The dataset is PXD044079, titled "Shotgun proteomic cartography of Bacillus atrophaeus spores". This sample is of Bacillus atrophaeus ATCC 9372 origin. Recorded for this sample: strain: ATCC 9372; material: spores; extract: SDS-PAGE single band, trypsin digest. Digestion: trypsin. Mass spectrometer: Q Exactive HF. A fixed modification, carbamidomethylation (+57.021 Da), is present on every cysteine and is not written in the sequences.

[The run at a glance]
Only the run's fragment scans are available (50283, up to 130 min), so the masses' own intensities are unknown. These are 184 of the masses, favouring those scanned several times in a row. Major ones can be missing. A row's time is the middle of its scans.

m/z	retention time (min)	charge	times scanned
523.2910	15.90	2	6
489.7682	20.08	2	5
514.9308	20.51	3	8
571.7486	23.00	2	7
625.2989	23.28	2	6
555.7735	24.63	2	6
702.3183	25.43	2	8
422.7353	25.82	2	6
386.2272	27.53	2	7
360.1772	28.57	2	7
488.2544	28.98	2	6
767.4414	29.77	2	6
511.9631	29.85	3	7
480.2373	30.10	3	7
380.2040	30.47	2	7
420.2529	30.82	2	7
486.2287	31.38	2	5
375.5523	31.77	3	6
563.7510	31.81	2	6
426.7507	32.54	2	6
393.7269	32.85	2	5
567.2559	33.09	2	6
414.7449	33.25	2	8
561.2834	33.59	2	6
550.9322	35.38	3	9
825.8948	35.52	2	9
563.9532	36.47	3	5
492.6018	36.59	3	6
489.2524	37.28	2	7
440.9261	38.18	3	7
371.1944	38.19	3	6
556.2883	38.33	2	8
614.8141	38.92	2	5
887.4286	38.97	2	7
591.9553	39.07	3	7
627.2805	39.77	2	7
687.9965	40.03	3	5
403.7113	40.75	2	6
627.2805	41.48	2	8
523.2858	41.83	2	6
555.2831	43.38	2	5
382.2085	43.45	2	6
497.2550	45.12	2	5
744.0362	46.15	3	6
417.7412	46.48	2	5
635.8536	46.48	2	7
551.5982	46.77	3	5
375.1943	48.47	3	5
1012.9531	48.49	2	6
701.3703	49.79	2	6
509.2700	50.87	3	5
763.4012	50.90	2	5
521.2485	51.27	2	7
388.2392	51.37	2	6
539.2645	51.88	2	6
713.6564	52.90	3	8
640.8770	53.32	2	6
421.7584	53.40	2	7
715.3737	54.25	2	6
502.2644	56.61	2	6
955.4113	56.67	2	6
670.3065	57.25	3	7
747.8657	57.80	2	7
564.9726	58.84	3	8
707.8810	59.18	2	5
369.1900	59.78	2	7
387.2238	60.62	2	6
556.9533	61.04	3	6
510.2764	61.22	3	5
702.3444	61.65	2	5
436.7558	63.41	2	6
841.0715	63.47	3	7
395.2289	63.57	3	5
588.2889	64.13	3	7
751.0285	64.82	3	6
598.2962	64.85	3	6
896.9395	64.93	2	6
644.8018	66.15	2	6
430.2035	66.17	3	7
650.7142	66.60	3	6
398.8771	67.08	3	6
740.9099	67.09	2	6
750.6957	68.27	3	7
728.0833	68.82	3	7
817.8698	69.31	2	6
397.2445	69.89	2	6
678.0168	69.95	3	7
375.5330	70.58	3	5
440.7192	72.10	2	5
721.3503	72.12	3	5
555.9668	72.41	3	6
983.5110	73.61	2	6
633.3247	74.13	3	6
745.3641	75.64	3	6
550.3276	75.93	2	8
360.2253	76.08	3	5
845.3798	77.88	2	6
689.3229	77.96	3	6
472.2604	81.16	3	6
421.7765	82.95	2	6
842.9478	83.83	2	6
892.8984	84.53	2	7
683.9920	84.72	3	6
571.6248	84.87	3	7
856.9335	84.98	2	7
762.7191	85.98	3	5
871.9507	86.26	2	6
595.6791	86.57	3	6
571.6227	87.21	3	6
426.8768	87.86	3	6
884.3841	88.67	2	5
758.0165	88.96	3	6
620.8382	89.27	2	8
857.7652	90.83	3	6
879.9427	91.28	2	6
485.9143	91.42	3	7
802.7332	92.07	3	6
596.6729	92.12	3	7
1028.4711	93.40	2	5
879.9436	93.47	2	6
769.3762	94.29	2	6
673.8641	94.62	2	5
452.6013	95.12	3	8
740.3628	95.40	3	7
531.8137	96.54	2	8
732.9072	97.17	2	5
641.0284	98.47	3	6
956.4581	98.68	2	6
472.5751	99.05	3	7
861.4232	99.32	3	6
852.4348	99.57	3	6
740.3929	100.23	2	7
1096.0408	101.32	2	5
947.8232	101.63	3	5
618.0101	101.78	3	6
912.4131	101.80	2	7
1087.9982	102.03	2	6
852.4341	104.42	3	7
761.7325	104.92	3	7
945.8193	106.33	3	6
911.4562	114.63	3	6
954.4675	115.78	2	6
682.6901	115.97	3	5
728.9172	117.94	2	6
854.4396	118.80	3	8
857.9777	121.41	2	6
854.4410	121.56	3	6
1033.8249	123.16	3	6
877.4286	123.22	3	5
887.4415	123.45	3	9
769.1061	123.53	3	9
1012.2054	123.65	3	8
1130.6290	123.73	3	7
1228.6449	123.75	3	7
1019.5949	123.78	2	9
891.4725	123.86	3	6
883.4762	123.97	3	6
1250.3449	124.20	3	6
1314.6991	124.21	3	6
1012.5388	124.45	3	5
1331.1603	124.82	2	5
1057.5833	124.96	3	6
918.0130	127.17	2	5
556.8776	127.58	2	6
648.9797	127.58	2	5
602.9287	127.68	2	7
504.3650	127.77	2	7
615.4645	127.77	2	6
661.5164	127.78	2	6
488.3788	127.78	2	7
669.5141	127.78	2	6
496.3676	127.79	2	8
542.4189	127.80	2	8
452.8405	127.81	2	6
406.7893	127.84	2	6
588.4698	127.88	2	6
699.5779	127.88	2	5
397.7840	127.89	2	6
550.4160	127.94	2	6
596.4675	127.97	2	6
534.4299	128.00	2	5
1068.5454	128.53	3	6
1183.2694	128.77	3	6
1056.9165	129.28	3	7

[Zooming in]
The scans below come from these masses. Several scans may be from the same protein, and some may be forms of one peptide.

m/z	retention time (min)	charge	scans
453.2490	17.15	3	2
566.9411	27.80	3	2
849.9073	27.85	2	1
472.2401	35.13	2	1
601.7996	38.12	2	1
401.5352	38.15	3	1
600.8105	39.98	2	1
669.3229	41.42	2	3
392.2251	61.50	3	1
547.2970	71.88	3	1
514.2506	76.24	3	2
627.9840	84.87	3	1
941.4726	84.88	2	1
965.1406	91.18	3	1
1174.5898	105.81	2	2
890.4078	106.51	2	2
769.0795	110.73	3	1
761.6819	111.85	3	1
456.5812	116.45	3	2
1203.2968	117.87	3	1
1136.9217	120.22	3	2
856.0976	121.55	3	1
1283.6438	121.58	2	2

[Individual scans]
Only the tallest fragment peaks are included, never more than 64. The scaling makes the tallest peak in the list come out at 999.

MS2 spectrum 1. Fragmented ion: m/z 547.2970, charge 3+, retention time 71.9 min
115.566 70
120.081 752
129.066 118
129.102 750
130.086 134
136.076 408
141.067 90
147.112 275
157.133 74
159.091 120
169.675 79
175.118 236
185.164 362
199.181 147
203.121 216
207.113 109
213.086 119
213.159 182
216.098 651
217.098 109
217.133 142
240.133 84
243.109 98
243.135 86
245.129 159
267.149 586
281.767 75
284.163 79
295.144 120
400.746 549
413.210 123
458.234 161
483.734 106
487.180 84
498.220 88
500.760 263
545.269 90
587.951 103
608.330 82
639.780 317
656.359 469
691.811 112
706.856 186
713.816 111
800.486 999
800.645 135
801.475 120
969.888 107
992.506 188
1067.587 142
Top hit: TNIPFLENVAKHEK
Confidence in the match: 0.90
Alternatives: none close
Peak assignments: 120.081: imm. F, 129.102: y1-H2O, 130.086: y1-NH3, 147.112: y1, 207.113: y3++, 216.098: b2, 413.210: y3, 656.359: y11++, 1067.587: y9

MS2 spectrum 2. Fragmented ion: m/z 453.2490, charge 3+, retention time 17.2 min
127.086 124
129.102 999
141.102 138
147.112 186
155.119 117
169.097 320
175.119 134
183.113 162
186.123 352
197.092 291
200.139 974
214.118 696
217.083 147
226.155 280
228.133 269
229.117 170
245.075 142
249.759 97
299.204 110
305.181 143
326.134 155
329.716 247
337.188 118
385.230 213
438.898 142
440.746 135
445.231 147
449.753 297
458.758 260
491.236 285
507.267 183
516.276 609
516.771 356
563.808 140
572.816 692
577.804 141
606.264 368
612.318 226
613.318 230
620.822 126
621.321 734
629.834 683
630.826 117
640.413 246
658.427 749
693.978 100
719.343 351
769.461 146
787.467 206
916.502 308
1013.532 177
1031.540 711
Top hit: VNIDEEPKKGTK
Confidence in the match: 0.99
Alternatives: none close
Peak assignments: 129.102: y1-H2O, 147.112: y1, 186.123: a2, 197.092: b2-NH3, 200.139: internal NI-CO, 214.118: b2, 217.083: internal DE-CO, 226.155: internal PK, 228.133: internal NI, 229.117: internal ID, 245.075: internal DE, 299.204: a3, 305.181: y3, 329.716: y6++, 385.230: y7-H2O++, 449.753: y8-H2O++, 458.758: y8++, 507.267: y9-H2O++, 516.276: y9++, 563.808: y10-H2O++, 572.816: y10++, 620.822: y11-H2O++, 621.321: y11-NH3++, 629.834: y11++, 640.413: y6-H2O, 658.427: y6, 769.461: y7-H2O, 787.467: y7, 916.502: y8, 1013.532: y9-H2O, 1031.540: y9

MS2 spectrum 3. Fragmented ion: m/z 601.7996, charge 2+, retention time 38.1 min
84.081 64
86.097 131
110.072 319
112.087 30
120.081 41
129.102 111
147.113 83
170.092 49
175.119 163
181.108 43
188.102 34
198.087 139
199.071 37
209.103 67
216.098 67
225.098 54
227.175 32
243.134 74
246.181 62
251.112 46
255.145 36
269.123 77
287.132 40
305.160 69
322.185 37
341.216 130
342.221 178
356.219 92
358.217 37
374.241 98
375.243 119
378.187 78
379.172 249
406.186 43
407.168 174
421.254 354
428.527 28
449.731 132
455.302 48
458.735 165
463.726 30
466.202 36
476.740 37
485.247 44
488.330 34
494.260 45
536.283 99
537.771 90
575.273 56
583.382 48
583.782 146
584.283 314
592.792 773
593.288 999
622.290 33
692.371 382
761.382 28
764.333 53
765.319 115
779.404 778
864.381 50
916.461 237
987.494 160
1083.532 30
Top hit: QSAHSGVDVFR
Confidence in the match: 0.99
Alternatives: none close
Peak assignments: 110.072: imm. H, 112.087: imm. R-NH3, 120.081: imm. F, 175.119: y1, 181.108: internal AH-CO, 188.102: a2, 198.087: b2-H2O, 199.071: b2-NH3, 209.103: internal AH, 216.098: b2, 225.098: internal HS, 269.123: b3-H2O, 287.132: b3, 305.160: y2-NH3, 322.185: y2, 406.186: b4-H2O, 407.168: b4-NH3, 421.254: y3, 449.731: y8-H2O++, 458.735: y8++, 485.247: y9-H2O++, 494.260: y9++, 536.283: y4, 537.771: y10++, 592.792: parent-H2O++, 593.288: parent-NH3++, 692.371: y6, 761.382: y7-H2O, 764.333: b8-H2O, 765.319: b8-NH3, 779.404: y7, 864.381: b9-NH3, 916.461: y8, 987.494: y9

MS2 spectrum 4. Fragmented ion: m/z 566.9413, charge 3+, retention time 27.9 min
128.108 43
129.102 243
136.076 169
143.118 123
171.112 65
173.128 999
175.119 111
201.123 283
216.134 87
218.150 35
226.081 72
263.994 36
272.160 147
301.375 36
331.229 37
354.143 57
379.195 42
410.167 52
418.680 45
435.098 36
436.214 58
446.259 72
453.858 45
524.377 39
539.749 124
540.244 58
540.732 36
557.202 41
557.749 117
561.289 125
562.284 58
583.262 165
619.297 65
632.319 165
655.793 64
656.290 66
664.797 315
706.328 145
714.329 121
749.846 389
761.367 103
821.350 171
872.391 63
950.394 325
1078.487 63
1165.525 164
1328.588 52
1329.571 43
Top hit: TVAVYSKEDSGSYHR
Confidence in the match: 0.99
Alternatives: none close
Peak assignments: 136.076: imm. Y, 143.118: internal VA-CO, 171.112: internal VA, 173.128: a2, 175.119: y1, 201.123: b2, 216.134: internal SK, 272.160: b3, 379.195: internal YSK, 539.749: y9++, 583.262: y10++, 619.297: y5, 655.793: y11-H2O++, 656.290: y11-NH3++, 664.797: y11++, 706.328: y6, 714.329: y12++, 749.846: y13++, 821.350: y7, 950.394: y8, 1078.487: y9, 1165.525: y10, 1328.588: y11

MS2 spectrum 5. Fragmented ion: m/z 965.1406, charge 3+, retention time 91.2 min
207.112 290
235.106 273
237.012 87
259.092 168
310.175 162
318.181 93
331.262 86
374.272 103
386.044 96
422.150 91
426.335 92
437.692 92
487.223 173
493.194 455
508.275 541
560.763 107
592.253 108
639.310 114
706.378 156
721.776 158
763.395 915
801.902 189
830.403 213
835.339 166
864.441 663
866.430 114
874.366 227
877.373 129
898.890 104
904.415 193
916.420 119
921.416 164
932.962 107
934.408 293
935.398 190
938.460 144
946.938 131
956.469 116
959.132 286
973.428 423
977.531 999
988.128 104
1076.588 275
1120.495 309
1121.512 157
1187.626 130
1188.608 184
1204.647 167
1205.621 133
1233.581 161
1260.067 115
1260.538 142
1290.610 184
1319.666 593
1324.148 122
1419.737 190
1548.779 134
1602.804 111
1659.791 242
Top hit: RCEEEGIVFIGPTSEHLNMFGDKVK as its M+1 isotope
Confidence in the match: 0.90
Alternatives: none close
Peak assignments: 318.181: internal FIG, 374.272: y3, 437.692: b7++, 487.223: b8++, 560.763: b9++, 801.902: y14++, 830.403: y15++, 874.366: b7, 921.416: b16++, 938.460: y8, 959.132: parent-NH3+++, 973.428: b8, 1120.495: b9, 1188.608: y10, 1233.581: b10, 1260.067: b22++, 1290.610: b11, 1602.804: y14, 1659.791: y15

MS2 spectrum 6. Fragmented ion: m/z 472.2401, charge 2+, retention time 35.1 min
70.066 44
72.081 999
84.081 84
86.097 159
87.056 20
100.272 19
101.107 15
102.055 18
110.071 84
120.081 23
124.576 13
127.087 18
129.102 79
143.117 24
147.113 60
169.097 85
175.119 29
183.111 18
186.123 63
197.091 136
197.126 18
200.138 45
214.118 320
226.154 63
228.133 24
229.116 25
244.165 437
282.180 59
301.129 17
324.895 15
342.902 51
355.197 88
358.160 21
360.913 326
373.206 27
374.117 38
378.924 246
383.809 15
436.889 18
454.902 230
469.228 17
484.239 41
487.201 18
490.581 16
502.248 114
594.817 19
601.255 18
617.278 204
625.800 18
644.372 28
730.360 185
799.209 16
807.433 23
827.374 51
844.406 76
Compared with scan 2, the neutral mass is about 414.26 Da lighter. The peaks in common include that scan's b2 and y1. Moved by the same mass: that scan's y6 to 244.165 (y2 here), y7 to 373.206 (y3 here), y8 to 502.248 (y4 here), y9 to 617.278 (y5 here).
Top hit: VNIDEEPK
Confidence in the match: 0.99
Alternatives: none close
Peak assignments: 70.066: imm. P, 72.081: imm. V, 84.081: imm. K-NH3, 86.097: imm. L/I, 87.056: imm. N, 101.107: imm. K, 102.055: imm. E, 129.102: y1-H2O, 147.113: y1, 186.123: a2, 197.091: b2-NH3, 200.138: internal NI-CO, 214.118: b2, 226.154: y2-H2O, 228.133: internal NI, 229.116: internal ID, 244.165: y2, 355.197: y3-H2O, 358.160: internal IDE, 373.206: y3, 374.117: internal DEE, 484.239: y4-H2O, 487.201: internal IDEE, 502.248: y4, 617.278: y5, 730.360: y6, 827.374: y7-NH3, 844.406: y7

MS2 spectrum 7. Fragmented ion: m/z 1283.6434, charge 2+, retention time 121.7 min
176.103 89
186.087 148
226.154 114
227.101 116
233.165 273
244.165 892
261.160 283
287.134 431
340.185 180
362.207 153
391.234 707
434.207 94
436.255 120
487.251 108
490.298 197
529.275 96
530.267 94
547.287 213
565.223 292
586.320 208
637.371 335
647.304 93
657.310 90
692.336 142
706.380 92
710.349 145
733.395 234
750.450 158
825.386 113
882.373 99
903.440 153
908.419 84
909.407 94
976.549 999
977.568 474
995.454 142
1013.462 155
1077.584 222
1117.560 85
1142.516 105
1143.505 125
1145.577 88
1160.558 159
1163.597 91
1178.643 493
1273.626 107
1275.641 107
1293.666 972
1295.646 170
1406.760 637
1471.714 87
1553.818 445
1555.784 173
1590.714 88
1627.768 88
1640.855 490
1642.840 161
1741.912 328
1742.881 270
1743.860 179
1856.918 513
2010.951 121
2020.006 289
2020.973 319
Top hit: FLTGQYDTSFIDTTPELFVFPK
Confidence in the match: 0.99
Alternatives: none close
Peak assignments: 186.087: internal GQ, 226.154: y2-H2O, 227.101: internal PE, 233.165: a2, 244.165: y2, 261.160: b2, 287.134: internal TGQ, 340.185: internal PEL, 362.207: b3, 391.234: y3, 487.251: internal PELF, 490.298: y4, 529.275: b5-H2O, 530.267: b5-NH3, 547.287: b5, 586.320: internal PELFV, 637.371: y5, 692.336: b6-H2O, 710.349: b6, 733.395: internal PELFVF, 750.450: y6, 825.386: b7, 908.419: b8-H2O, 909.407: b8-NH3, 976.549: y8, 995.454: b9-H2O, 1013.462: b9, 1077.584: y9, 1142.516: b10-H2O, 1143.505: b10-NH3, 1178.643: y10, 1273.626: b11, 1275.641: y11-H2O, 1293.666: y11, 1406.760: y12, 1553.818: y13, 1590.714: b14, 1640.855: y14, 1741.912: y15, 1856.918: y16, 2020.006: y17

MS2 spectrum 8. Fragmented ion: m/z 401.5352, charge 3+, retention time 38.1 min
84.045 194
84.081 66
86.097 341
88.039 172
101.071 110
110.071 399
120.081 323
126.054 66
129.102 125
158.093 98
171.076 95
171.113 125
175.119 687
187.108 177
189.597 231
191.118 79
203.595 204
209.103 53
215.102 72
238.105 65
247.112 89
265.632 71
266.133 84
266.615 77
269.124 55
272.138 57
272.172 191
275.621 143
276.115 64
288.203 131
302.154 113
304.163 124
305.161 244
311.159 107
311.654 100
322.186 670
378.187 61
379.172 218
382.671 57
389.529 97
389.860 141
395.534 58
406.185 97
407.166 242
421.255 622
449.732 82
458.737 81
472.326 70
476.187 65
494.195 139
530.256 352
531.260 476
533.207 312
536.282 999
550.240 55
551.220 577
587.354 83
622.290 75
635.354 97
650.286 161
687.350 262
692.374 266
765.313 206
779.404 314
Same neutral mass as scan 3, in a different charge state and at about the same time. Recurring here: that scan's y1, y2, y3, y4, y6, y7 and y8++.
Top hit: QSAHSGVDVFR
Confidence in the match: 0.99
Alternatives: none close
Peak assignments: 84.045: imm. Q-NH3, 88.039: imm. D, 101.071: a1, 110.071: imm. H, 120.081: imm. F, 158.093: y1-NH3, 175.119: y1, 187.108: internal VD-CO, 203.595: b4-H2O++, 209.103: internal AH, 215.102: internal VD, 247.112: b5-H2O++, 269.124: b3-H2O, 275.621: b6-H2O++, 276.115: b6-NH3++, 305.161: y2-NH3, 322.186: y2, 382.671: b8-H2O++, 395.534: parent-H2O+++, 406.185: b4-H2O, 407.166: b4-NH3, 421.255: y3, 449.732: y8-H2O++, 458.737: y8++, 494.195: b5-NH3, 536.282: y4, 550.240: b6-H2O, 551.220: b6-NH3, 635.354: y5, 650.286: b7-NH3, 692.374: y6, 765.313: b8-NH3, 779.404: y7

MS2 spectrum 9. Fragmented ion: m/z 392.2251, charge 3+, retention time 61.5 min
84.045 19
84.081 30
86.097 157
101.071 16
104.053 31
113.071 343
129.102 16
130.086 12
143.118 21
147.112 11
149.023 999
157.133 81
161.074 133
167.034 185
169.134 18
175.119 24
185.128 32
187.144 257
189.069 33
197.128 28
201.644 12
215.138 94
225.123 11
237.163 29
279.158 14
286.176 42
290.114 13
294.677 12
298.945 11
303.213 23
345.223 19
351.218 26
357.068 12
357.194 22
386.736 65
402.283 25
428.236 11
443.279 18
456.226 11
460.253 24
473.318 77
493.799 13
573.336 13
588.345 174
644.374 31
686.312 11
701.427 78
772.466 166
Top hit: GMTLAIDAVRK
Confidence in the match: 0.99
Alternatives: none close
Peak assignments: 84.081: imm. K-NH3, 86.097: imm. L/I, 104.053: imm. M, 129.102: y1-H2O, 130.086: y1-NH3, 147.112: y1, 161.074: a2, 189.069: b2, 201.644: y3++, 237.163: y4++, 286.176: internal TLA, 290.114: b3, 294.677: y5++, 303.213: y2, 351.218: y6++, 386.736: y7++, 402.283: y3, 443.279: y8++, 456.226: b5-H2O, 473.318: y4, 493.799: y9++, 588.345: y5, 701.427: y6, 772.466: y7

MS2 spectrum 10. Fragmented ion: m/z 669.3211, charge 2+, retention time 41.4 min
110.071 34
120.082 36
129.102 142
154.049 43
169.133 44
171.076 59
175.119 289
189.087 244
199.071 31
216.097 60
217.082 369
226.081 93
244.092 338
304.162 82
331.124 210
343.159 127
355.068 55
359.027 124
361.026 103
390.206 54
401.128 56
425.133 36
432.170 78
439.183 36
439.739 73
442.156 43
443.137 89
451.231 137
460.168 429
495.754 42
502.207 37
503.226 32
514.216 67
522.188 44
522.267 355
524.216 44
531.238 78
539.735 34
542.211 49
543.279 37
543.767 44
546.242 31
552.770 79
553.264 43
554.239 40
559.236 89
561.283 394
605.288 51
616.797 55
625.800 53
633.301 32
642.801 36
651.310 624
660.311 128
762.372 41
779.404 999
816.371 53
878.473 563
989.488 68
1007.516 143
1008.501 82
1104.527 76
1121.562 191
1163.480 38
Top hit: SENEVKEAFER
Confidence in the match: 0.99
Alternatives: none close
Peak assignments: 120.082: imm. F, 175.119: y1, 189.087: a2, 199.071: b2-H2O, 216.097: internal EN-CO, 217.082: b2, 226.081: internal EN-H2O, 244.092: internal EN, 304.162: y2, 331.124: b3, 343.159: internal NEV, 390.206: y6++, 432.170: a4, 439.739: y7++, 442.156: b4-H2O, 443.137: b4-NH3, 451.231: y3, 460.168: b4, 522.267: y4, 531.238: a5, 542.211: b5-NH3, 552.770: y9-NH3++, 559.236: b5, 561.283: y9++, 616.797: y10-H2O++, 625.800: y10++, 633.301: y5-H2O, 651.310: y5, 660.311: parent-H2O++, 762.372: y6-NH3, 779.404: y6, 816.371: b7, 878.473: y7, 1007.516: y8, 1104.527: y9-NH3, 1121.562: y9

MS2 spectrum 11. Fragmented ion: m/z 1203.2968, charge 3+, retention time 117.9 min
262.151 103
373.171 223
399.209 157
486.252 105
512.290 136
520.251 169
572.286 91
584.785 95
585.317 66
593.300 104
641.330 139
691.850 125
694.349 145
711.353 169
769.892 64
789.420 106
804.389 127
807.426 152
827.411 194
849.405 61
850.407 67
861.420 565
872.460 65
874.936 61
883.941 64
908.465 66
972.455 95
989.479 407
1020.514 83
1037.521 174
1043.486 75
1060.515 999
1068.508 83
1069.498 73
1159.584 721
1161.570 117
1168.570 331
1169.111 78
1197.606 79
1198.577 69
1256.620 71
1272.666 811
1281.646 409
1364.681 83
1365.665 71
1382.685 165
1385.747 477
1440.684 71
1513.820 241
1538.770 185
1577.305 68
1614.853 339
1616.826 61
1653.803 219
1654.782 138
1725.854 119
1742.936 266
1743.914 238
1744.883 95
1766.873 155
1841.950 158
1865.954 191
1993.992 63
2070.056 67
Top hit: VQVEHTITEMITGVDIVQTQILVAQGYELHSR
Confidence in the match: 0.99
Alternatives: none close
Peak assignments: 262.151: y2, 373.171: internal TGVD, 399.209: y3, 512.290: y4, 584.785: b10++, 593.300: b5, 641.330: y5, 691.850: b12++, 694.349: b6, 711.353: b13-H2O++, 769.892: b14++, 789.420: b7-H2O, 804.389: y6, 807.426: b7, 827.411: b15++, 861.420: y7, 874.936: b16-H2O++, 883.941: b16++, 972.455: y8-NH3, 989.479: y8, 1020.514: b9-NH3, 1037.521: b9, 1043.486: y9-NH3, 1060.515: y9, 1159.584: y10, 1168.570: b10, 1197.606: parent-NH3+++, 1272.666: y11, 1281.646: b11, 1364.681: b12-H2O, 1365.665: b12-NH3, 1382.685: b12, 1385.747: y12, 1513.820: y13, 1538.770: b14, 1614.853: y14, 1653.803: b15, 1742.936: y15, 1766.873: b16, 1865.954: b17, 1993.992: b18

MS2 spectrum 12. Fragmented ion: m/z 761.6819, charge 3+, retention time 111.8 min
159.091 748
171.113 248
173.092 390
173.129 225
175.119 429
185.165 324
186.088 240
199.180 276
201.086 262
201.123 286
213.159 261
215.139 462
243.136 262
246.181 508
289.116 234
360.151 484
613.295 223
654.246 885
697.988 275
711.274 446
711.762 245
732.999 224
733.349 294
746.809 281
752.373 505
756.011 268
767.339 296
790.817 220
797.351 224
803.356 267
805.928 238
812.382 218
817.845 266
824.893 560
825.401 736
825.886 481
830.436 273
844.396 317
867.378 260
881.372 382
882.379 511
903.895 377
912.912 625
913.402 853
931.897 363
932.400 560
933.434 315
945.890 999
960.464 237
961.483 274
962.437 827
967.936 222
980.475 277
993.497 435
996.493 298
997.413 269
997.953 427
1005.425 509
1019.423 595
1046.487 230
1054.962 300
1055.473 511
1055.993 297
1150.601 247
Top hit: unknown

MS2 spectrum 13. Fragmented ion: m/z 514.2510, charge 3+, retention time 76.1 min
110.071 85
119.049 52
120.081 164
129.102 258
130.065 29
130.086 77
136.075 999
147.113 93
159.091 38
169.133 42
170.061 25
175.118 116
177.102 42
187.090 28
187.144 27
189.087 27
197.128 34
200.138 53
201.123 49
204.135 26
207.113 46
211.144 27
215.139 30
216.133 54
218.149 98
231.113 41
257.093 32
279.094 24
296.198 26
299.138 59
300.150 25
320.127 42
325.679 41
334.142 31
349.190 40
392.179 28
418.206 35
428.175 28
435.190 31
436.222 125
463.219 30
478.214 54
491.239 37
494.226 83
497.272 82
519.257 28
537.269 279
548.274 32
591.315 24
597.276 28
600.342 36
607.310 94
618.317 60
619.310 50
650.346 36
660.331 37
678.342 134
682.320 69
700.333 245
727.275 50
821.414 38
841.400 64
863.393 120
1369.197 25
Top hit: SKYDLAYYTSMAK
Confidence in the match: 0.99
Alternatives: none close
Peak assignments: 129.102: y1-H2O, 130.086: y1-NH3, 136.075: imm. Y, 147.113: y1, 189.087: internal TS, 200.138: y2-H2O, 201.123: y2-NH3, 216.133: b2, 218.149: y2, 320.127: internal TSM, 349.190: y3, 392.179: internal YDL, 418.206: y4-H2O, 436.222: y4, 463.219: internal YDLA, 494.226: b4, 519.257: y5-H2O, 537.269: y5, 607.310: b5, 650.346: a6, 660.331: b6-H2O, 678.342: b6, 682.320: y6-H2O, 700.333: y6, 841.400: b7, 863.393: y7

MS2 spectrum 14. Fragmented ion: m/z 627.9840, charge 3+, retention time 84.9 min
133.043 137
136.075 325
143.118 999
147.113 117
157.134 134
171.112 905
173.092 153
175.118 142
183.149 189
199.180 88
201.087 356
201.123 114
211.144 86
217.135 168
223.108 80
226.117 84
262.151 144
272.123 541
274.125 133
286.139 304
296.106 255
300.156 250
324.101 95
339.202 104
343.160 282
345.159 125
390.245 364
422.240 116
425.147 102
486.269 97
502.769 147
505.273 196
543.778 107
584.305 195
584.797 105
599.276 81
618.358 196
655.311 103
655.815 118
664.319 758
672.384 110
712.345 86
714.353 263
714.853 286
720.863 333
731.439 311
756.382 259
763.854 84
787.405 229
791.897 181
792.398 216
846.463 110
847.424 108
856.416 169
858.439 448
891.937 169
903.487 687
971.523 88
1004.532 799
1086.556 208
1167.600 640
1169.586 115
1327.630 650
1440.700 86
Top hit: VAEAAICYTGDILDKSR
Confidence in the match: 0.99
Alternatives: none close
Peak assignments: 133.043: imm. C(cam), 136.075: imm. Y, 143.118: a2, 171.112: b2, 173.092: internal AE-CO, 175.118: y1, 201.087: internal AE, 262.151: y2, 272.123: internal AEA, 296.106: internal CY-CO, 300.156: b3, 324.101: internal CY, 343.160: internal AEAA, 345.159: internal AIC, 390.245: y3, 425.147: internal CYT, 502.769: y9++, 505.273: y4, 584.305: y10++, 618.358: y5, 655.311: y11-H2O++, 655.815: y11-H2O++ isotope, 664.319: y11++, 712.345: y12-NH3++, 720.863: y12++, 731.439: y6, 756.382: y13++, 791.897: y14++, 792.398: y14++ isotope, 846.463: y7, 856.416: y15++, 891.937: y16++, 903.487: y8, 1004.532: y9, 1167.600: y10, 1327.630: y11, 1440.700: y12
Further peaks fit a co-eluting peptide: GLDIADHIGFAK [z=2] - 147.113: y1, 286.139: b3, 422.240: y4, 672.384: y6, 787.405: y7, 1086.556: y10

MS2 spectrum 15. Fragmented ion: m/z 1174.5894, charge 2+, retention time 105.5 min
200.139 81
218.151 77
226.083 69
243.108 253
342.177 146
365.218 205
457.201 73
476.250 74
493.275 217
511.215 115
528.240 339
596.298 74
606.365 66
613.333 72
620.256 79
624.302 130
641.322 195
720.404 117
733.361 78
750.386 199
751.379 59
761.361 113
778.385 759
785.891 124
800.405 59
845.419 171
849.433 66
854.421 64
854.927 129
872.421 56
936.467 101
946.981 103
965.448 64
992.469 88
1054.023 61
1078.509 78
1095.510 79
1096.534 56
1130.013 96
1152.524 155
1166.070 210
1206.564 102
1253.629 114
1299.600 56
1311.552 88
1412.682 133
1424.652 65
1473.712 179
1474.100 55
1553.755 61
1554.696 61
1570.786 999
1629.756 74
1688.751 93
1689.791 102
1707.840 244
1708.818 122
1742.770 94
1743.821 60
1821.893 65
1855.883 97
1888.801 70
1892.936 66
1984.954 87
Top hit: NQVDAIHPGYGFLSENIQFAK
Confidence in the match: 0.99
Alternatives: none close
Peak assignments: 200.139: y2-H2O, 218.151: y2, 226.083: b2-NH3, 243.108: b2, 342.177: b3, 365.218: y3, 457.201: b4, 476.250: y4-NH3, 493.275: y4, 511.215: b5-NH3, 528.240: b5, 606.365: y5, 624.302: b6-NH3, 641.322: b6, 720.404: y6, 750.386: a7, 761.361: b7-NH3, 778.385: b7, 785.891: y14++, 845.419: y15-H2O++, 849.433: y7, 854.421: y15++, 854.927: y15++ isotope, 936.467: y8, 992.469: b18++, 1078.509: b10-NH3, 1095.510: b10, 1152.524: b11, 1166.070: parent-NH3++, 1253.629: y11, 1299.600: b12, 1412.682: b13, 1473.712: y13, 1553.755: y14-NH3, 1570.786: y14, 1707.840: y15, 1742.770: b16, 1855.883: b17

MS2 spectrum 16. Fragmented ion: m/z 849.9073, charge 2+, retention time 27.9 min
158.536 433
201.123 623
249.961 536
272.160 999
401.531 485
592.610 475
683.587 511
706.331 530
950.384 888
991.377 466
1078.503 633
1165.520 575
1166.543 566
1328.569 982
The same neutral mass as scan 4, at another charge and at about the same time. Shared peaks include that scan's b2, b3, y6, y8, y9, y10 and y11.
Top hit: TVAVYSKEDSGSYHR
Confidence in the match: 0.99
Alternatives: none close
Peak assignments: 201.123: b2, 272.160: b3, 706.331: y6, 950.384: y8, 1078.503: y9, 1165.520: y10, 1328.569: y11

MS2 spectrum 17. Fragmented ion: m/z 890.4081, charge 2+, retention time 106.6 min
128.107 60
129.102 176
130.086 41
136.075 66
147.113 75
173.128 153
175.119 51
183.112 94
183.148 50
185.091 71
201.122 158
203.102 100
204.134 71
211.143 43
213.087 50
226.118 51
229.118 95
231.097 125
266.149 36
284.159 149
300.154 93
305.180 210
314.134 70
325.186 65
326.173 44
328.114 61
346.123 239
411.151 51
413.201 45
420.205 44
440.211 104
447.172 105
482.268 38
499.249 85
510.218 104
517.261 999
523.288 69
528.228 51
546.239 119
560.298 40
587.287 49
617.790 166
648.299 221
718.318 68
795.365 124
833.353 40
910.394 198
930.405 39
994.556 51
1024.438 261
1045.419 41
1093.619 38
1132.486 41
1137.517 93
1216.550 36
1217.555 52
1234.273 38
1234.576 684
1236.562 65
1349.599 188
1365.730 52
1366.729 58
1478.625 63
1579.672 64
Top hit: VTTEDPLNDFMPDTGK
Confidence in the match: 0.99
Alternatives: none close
Peak assignments: 129.102: y1-H2O, 130.086: y1-NH3, 147.113: y1, 173.128: a2, 183.112: b2-H2O, 183.148: internal PL-CO, 185.091: internal DP-CO, 201.122: b2, 203.102: internal TT, 204.134: y2, 211.143: internal PL, 213.087: internal DP, 231.097: internal TE, 284.159: b3-H2O, 305.180: y3, 314.134: internal PDT, 325.186: internal PLN, 328.114: internal TED-H2O, 346.123: internal TED, 413.201: b4-H2O, 420.205: y4, 440.211: internal DPLN, 447.172: internal TTED, 499.249: y5-H2O, 517.261: y5, 528.228: b5-H2O, 546.239: b5, 617.790: y11++, 648.299: y6, 718.318: internal PLNDFM, 795.365: y7, 910.394: y8, 1024.438: y9, 1137.517: y10, 1216.550: y11-H2O, 1217.555: y11-NH3, 1234.576: y11, 1349.599: y12, 1478.625: y13, 1579.672: y14

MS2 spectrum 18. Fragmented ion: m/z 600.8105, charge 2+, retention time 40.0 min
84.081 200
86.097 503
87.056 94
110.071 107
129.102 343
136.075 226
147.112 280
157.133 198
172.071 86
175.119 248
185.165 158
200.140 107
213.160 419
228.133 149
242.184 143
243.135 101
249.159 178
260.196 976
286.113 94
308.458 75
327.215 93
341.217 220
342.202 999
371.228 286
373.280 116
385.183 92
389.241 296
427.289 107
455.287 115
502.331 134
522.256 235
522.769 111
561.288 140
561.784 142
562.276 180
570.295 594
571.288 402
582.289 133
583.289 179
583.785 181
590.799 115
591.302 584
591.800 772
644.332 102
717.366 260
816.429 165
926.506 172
Top hit: NGNVVHLYER
Confidence in the match: 0.99
Alternatives: none close
Peak assignments: 86.097: imm. L/I, 87.056: a1, 110.071: imm. H, 136.075: imm. Y, 172.071: b2, 175.119: y1, 286.113: b3, 385.183: b4, 591.800: parent-H2O++, 717.366: y5, 816.429: y6

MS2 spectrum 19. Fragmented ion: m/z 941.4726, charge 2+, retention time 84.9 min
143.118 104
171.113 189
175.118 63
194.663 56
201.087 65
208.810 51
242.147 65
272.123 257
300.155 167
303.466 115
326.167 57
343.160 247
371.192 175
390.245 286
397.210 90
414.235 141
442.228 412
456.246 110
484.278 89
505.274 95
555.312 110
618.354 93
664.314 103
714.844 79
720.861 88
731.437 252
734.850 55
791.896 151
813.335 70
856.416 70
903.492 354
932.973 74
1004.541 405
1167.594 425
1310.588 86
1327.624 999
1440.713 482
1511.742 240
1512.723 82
Same neutral mass as scan 14, at another charge and at about the same time. Shared peaks include scan 14's y9, y10, y11, y11++, y12, y12++, y14++ and y15++.
Top hit: VAEAAICYTGDILDKSR
Confidence in the match: 0.99
Alternatives: none close
Peak assignments: 143.118: a2, 171.113: b2, 175.118: y1, 201.087: internal AE, 272.123: internal AEA, 300.155: b3, 343.160: internal AEAA, 371.192: b4, 390.245: y3, 414.235: a5, 442.228: b5, 505.274: y4, 555.312: b6, 618.354: y5, 664.314: y11++, 720.861: y12++, 731.437: y6, 791.896: y14++, 856.416: y15++, 903.492: y8, 932.973: parent-NH3++, 1004.541: y9, 1167.594: y10, 1310.588: y11-NH3, 1327.624: y11, 1440.713: y12, 1511.742: y13

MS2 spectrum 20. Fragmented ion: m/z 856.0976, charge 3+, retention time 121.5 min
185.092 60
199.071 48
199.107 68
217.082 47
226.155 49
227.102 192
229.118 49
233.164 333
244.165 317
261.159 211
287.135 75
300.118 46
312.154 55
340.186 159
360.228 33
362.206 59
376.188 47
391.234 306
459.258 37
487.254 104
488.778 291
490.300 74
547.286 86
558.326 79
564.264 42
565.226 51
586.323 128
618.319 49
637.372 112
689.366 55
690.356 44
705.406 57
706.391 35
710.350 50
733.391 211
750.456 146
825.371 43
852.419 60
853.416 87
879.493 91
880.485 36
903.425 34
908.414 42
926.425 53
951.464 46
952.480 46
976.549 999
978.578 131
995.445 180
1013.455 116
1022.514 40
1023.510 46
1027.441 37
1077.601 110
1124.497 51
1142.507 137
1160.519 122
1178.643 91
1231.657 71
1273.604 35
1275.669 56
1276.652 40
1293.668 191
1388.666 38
Same neutral mass as scan 7, in a different charge state and at about the same time. Shared peaks include scan 7's y3, y4, y5, y6, y8, y9, y10 and y11.
Top hit: FLTGQYDTSFIDTTPELFVFPK
Confidence in the match: 0.99
Alternatives: none close
Peak assignments: 199.071: internal DT-H2O, 199.107: internal TP, 217.082: internal DT, 226.155: y2-H2O, 227.102: internal PE, 229.118: internal ID, 233.164: a2, 244.165: y2, 261.159: b2, 287.135: internal TGQ, 340.186: internal PEL, 360.228: internal LFV, 362.206: b3, 376.188: internal FID, 391.234: y3, 487.254: internal PELF, 488.778: y8++, 490.300: y4, 547.286: b5, 586.323: internal PELFV, 637.372: y5, 710.350: b6, 733.391: internal PELFVF, 750.456: y6, 825.371: b7, 879.493: y7, 908.414: b8-H2O, 926.425: b8, 976.549: y8, 995.445: b9-H2O, 1013.455: b9, 1077.601: y9, 1142.507: b10-H2O, 1160.519: b10, 1178.643: y10, 1273.604: b11, 1275.669: y11-H2O, 1276.652: y11-NH3, 1293.668: y11

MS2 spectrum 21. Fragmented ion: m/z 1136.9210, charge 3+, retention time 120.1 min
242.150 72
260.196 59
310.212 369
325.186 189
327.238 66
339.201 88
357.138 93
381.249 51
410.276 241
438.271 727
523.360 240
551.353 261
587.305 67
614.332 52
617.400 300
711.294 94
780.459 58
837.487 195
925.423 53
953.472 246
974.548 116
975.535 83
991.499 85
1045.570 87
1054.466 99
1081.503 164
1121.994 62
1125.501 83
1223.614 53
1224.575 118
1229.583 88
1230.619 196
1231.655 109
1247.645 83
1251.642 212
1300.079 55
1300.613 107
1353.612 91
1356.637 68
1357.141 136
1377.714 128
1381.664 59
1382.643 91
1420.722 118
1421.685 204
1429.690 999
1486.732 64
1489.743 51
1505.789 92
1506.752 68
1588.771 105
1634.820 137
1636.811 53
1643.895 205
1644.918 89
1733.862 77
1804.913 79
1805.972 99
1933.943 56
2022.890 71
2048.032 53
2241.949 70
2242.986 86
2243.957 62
Top hit: AGIPVIPGSDGPAETLEAVEQFGQAHGYPFIIK
Confidence in the match: 0.99
Alternatives: none close
Peak assignments: 242.150: b3, 260.196: y2, 310.212: internal IPV, 339.201: b4, 357.138: internal PGSD, 410.276: a5, 438.271: b5, 523.360: a6, 551.353: b6, 617.400: y5, 780.459: y6, 837.487: y7, 974.548: y8, 1045.570: y9, 1251.642: y23++, 1300.613: y24-NH3++, 1377.714: y12, 1420.722: y27-H2O++, 1429.690: y27++, 1505.789: y13, 1634.820: y14, 1804.913: y16, 1933.943: y17

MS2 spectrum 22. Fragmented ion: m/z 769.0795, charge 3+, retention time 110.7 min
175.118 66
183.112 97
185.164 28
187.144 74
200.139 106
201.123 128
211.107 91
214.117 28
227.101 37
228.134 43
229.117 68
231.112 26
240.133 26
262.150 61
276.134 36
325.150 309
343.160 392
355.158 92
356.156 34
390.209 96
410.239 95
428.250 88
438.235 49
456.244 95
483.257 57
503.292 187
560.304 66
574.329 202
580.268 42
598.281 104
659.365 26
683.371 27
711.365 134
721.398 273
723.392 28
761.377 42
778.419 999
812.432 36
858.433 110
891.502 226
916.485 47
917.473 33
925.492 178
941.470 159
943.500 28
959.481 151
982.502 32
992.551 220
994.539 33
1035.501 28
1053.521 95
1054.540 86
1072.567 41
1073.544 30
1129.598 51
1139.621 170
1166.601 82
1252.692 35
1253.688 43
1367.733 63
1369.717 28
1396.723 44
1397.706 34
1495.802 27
Top hit: EVNIPEQKDIFTIGFAIQSR
Confidence in the match: 0.99
Alternatives: none close
Peak assignments: 175.118: y1, 200.139: internal NI-CO, 201.123: a2, 211.107: b2-H2O, 214.117: internal VN, 227.101: internal PE, 228.134: internal NI, 229.117: b2, 262.150: y2, 276.134: internal GFA, 325.150: b3-H2O, 343.160: b3, 355.158: internal PEQ, 390.209: y3, 428.250: a4, 438.235: b4-H2O, 456.244: b4, 483.257: internal PEQK, 503.292: y4, 574.329: y5, 598.281: internal PEQKD, 711.365: internal PEQKDI, 721.398: y6, 778.419: y7, 891.502: y8, 916.485: y16-H2O++, 925.492: y16++, 992.551: y9, 1035.501: b9-H2O, 1053.521: b9, 1139.621: y10, 1166.601: b10, 1252.692: y11, 1253.688: y11 isotope, 1367.733: y12

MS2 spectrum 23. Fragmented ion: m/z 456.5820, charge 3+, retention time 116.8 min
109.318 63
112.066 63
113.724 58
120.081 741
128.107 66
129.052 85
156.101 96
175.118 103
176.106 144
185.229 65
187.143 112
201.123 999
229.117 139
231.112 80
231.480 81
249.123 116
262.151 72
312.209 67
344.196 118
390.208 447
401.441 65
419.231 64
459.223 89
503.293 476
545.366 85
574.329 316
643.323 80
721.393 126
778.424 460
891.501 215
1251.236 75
Against scan 22, this peptide measures about 937.49 Da lighter. Shared peaks include scan 22's y1, y2, y3, y4, y5, y6, y7 and y8.
Top hit: DIFTIGFAIQSR
Confidence in the match: 0.99
Alternatives: none close
Peak assignments: 120.081: imm. F, 175.118: y1, 201.123: a2, 229.117: b2, 231.112: internal FT-H2O, 249.123: internal FT, 262.151: y2, 390.208: y3, 459.223: b4-H2O, 503.293: y4, 574.329: y5, 721.393: y6, 778.424: y7, 891.501: y8

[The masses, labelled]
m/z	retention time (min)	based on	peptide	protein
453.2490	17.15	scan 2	VNIDEEPKKGTK	Pyruvate carboxylase (A0ABM5LVT0)
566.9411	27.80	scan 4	TVAVYSKEDSGSYHR	Pyruvate carboxylase (A0ABM5LVT0)
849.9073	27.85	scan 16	TVAVYSKEDSGSYHR	Pyruvate carboxylase (A0ABM5LVT0)
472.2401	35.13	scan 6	VNIDEEPK	Pyruvate carboxylase (A0ABM5LVT0)
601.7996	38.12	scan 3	QSAHSGVDVFR	Pyruvate carboxylase (A0ABM5LVT0)
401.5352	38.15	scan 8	QSAHSGVDVFR	Pyruvate carboxylase (A0ABM5LVT0)
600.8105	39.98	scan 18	NGNVVHLYER	Pyruvate carboxylase (A0ABM5LVT0)
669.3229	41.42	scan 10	SENEVKEAFER	Pyruvate carboxylase (A0ABM5LVT0)
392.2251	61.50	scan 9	GMTLAIDAVRK	Pyruvate carboxylase (A0ABM5LVT0)
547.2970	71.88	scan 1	TNIPFLENVAKHEK	Pyruvate carboxylase (A0ABM5LVT0)
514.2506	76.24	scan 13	SKYDLAYYTSMAK	Pyruvate carboxylase (A0ABM5LVT0)
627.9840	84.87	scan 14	VAEAAICYTGDILDKSR	Pyruvate carboxylase (A0ABM5LVT0)
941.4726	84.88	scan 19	VAEAAICYTGDILDKSR	Pyruvate carboxylase (A0ABM5LVT0)
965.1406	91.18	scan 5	RCEEEGIVFIGPTSEHLNMFGDKVK as its M+1 isotope	Pyruvate carboxylase (A0ABM5LVT0)
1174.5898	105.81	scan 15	NQVDAIHPGYGFLSENIQFAK	Pyruvate carboxylase (A0ABM5LVT0)
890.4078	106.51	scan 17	VTTEDPLNDFMPDTGK	Pyruvate carboxylase (A0ABM5LVT0)
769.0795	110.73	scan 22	EVNIPEQKDIFTIGFAIQSR	Pyruvate carboxylase (A0ABM5LVT0)
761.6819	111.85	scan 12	unknown	-
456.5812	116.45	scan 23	DIFTIGFAIQSR	Pyruvate carboxylase (A0ABM5LVT0)
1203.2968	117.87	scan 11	VQVEHTITEMITGVDIVQTQILVAQGYELHSR	Pyruvate carboxylase (A0ABM5LVT0)
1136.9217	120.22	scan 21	AGIPVIPGSDGPAETLEAVEQFGQAHGYPFIIK	Pyruvate carboxylase (A0ABM5LVT0)
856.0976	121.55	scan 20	FLTGQYDTSFIDTTPELFVFPK	Pyruvate carboxylase (A0ABM5LVT0)
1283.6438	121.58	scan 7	FLTGQYDTSFIDTTPELFVFPK	Pyruvate carboxylase (A0ABM5LVT0)

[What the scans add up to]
- Scans 1, 2, 3, 4, 5, 6, 7, 8, 9, 10, 11, 13, 14, 15, 16, 17, 18, 19, 20, 21, 22 and 23: 18 peptides of Pyruvate carboxylase (BATR1942_05205, A0ABM5LVT0). These scans cover residues 33-47, 79-124, 132-164, 179-189, 224-233, 298-365, 429-464, 503-514, 637-647, 657-667 and 671-700 of its 1149 residues.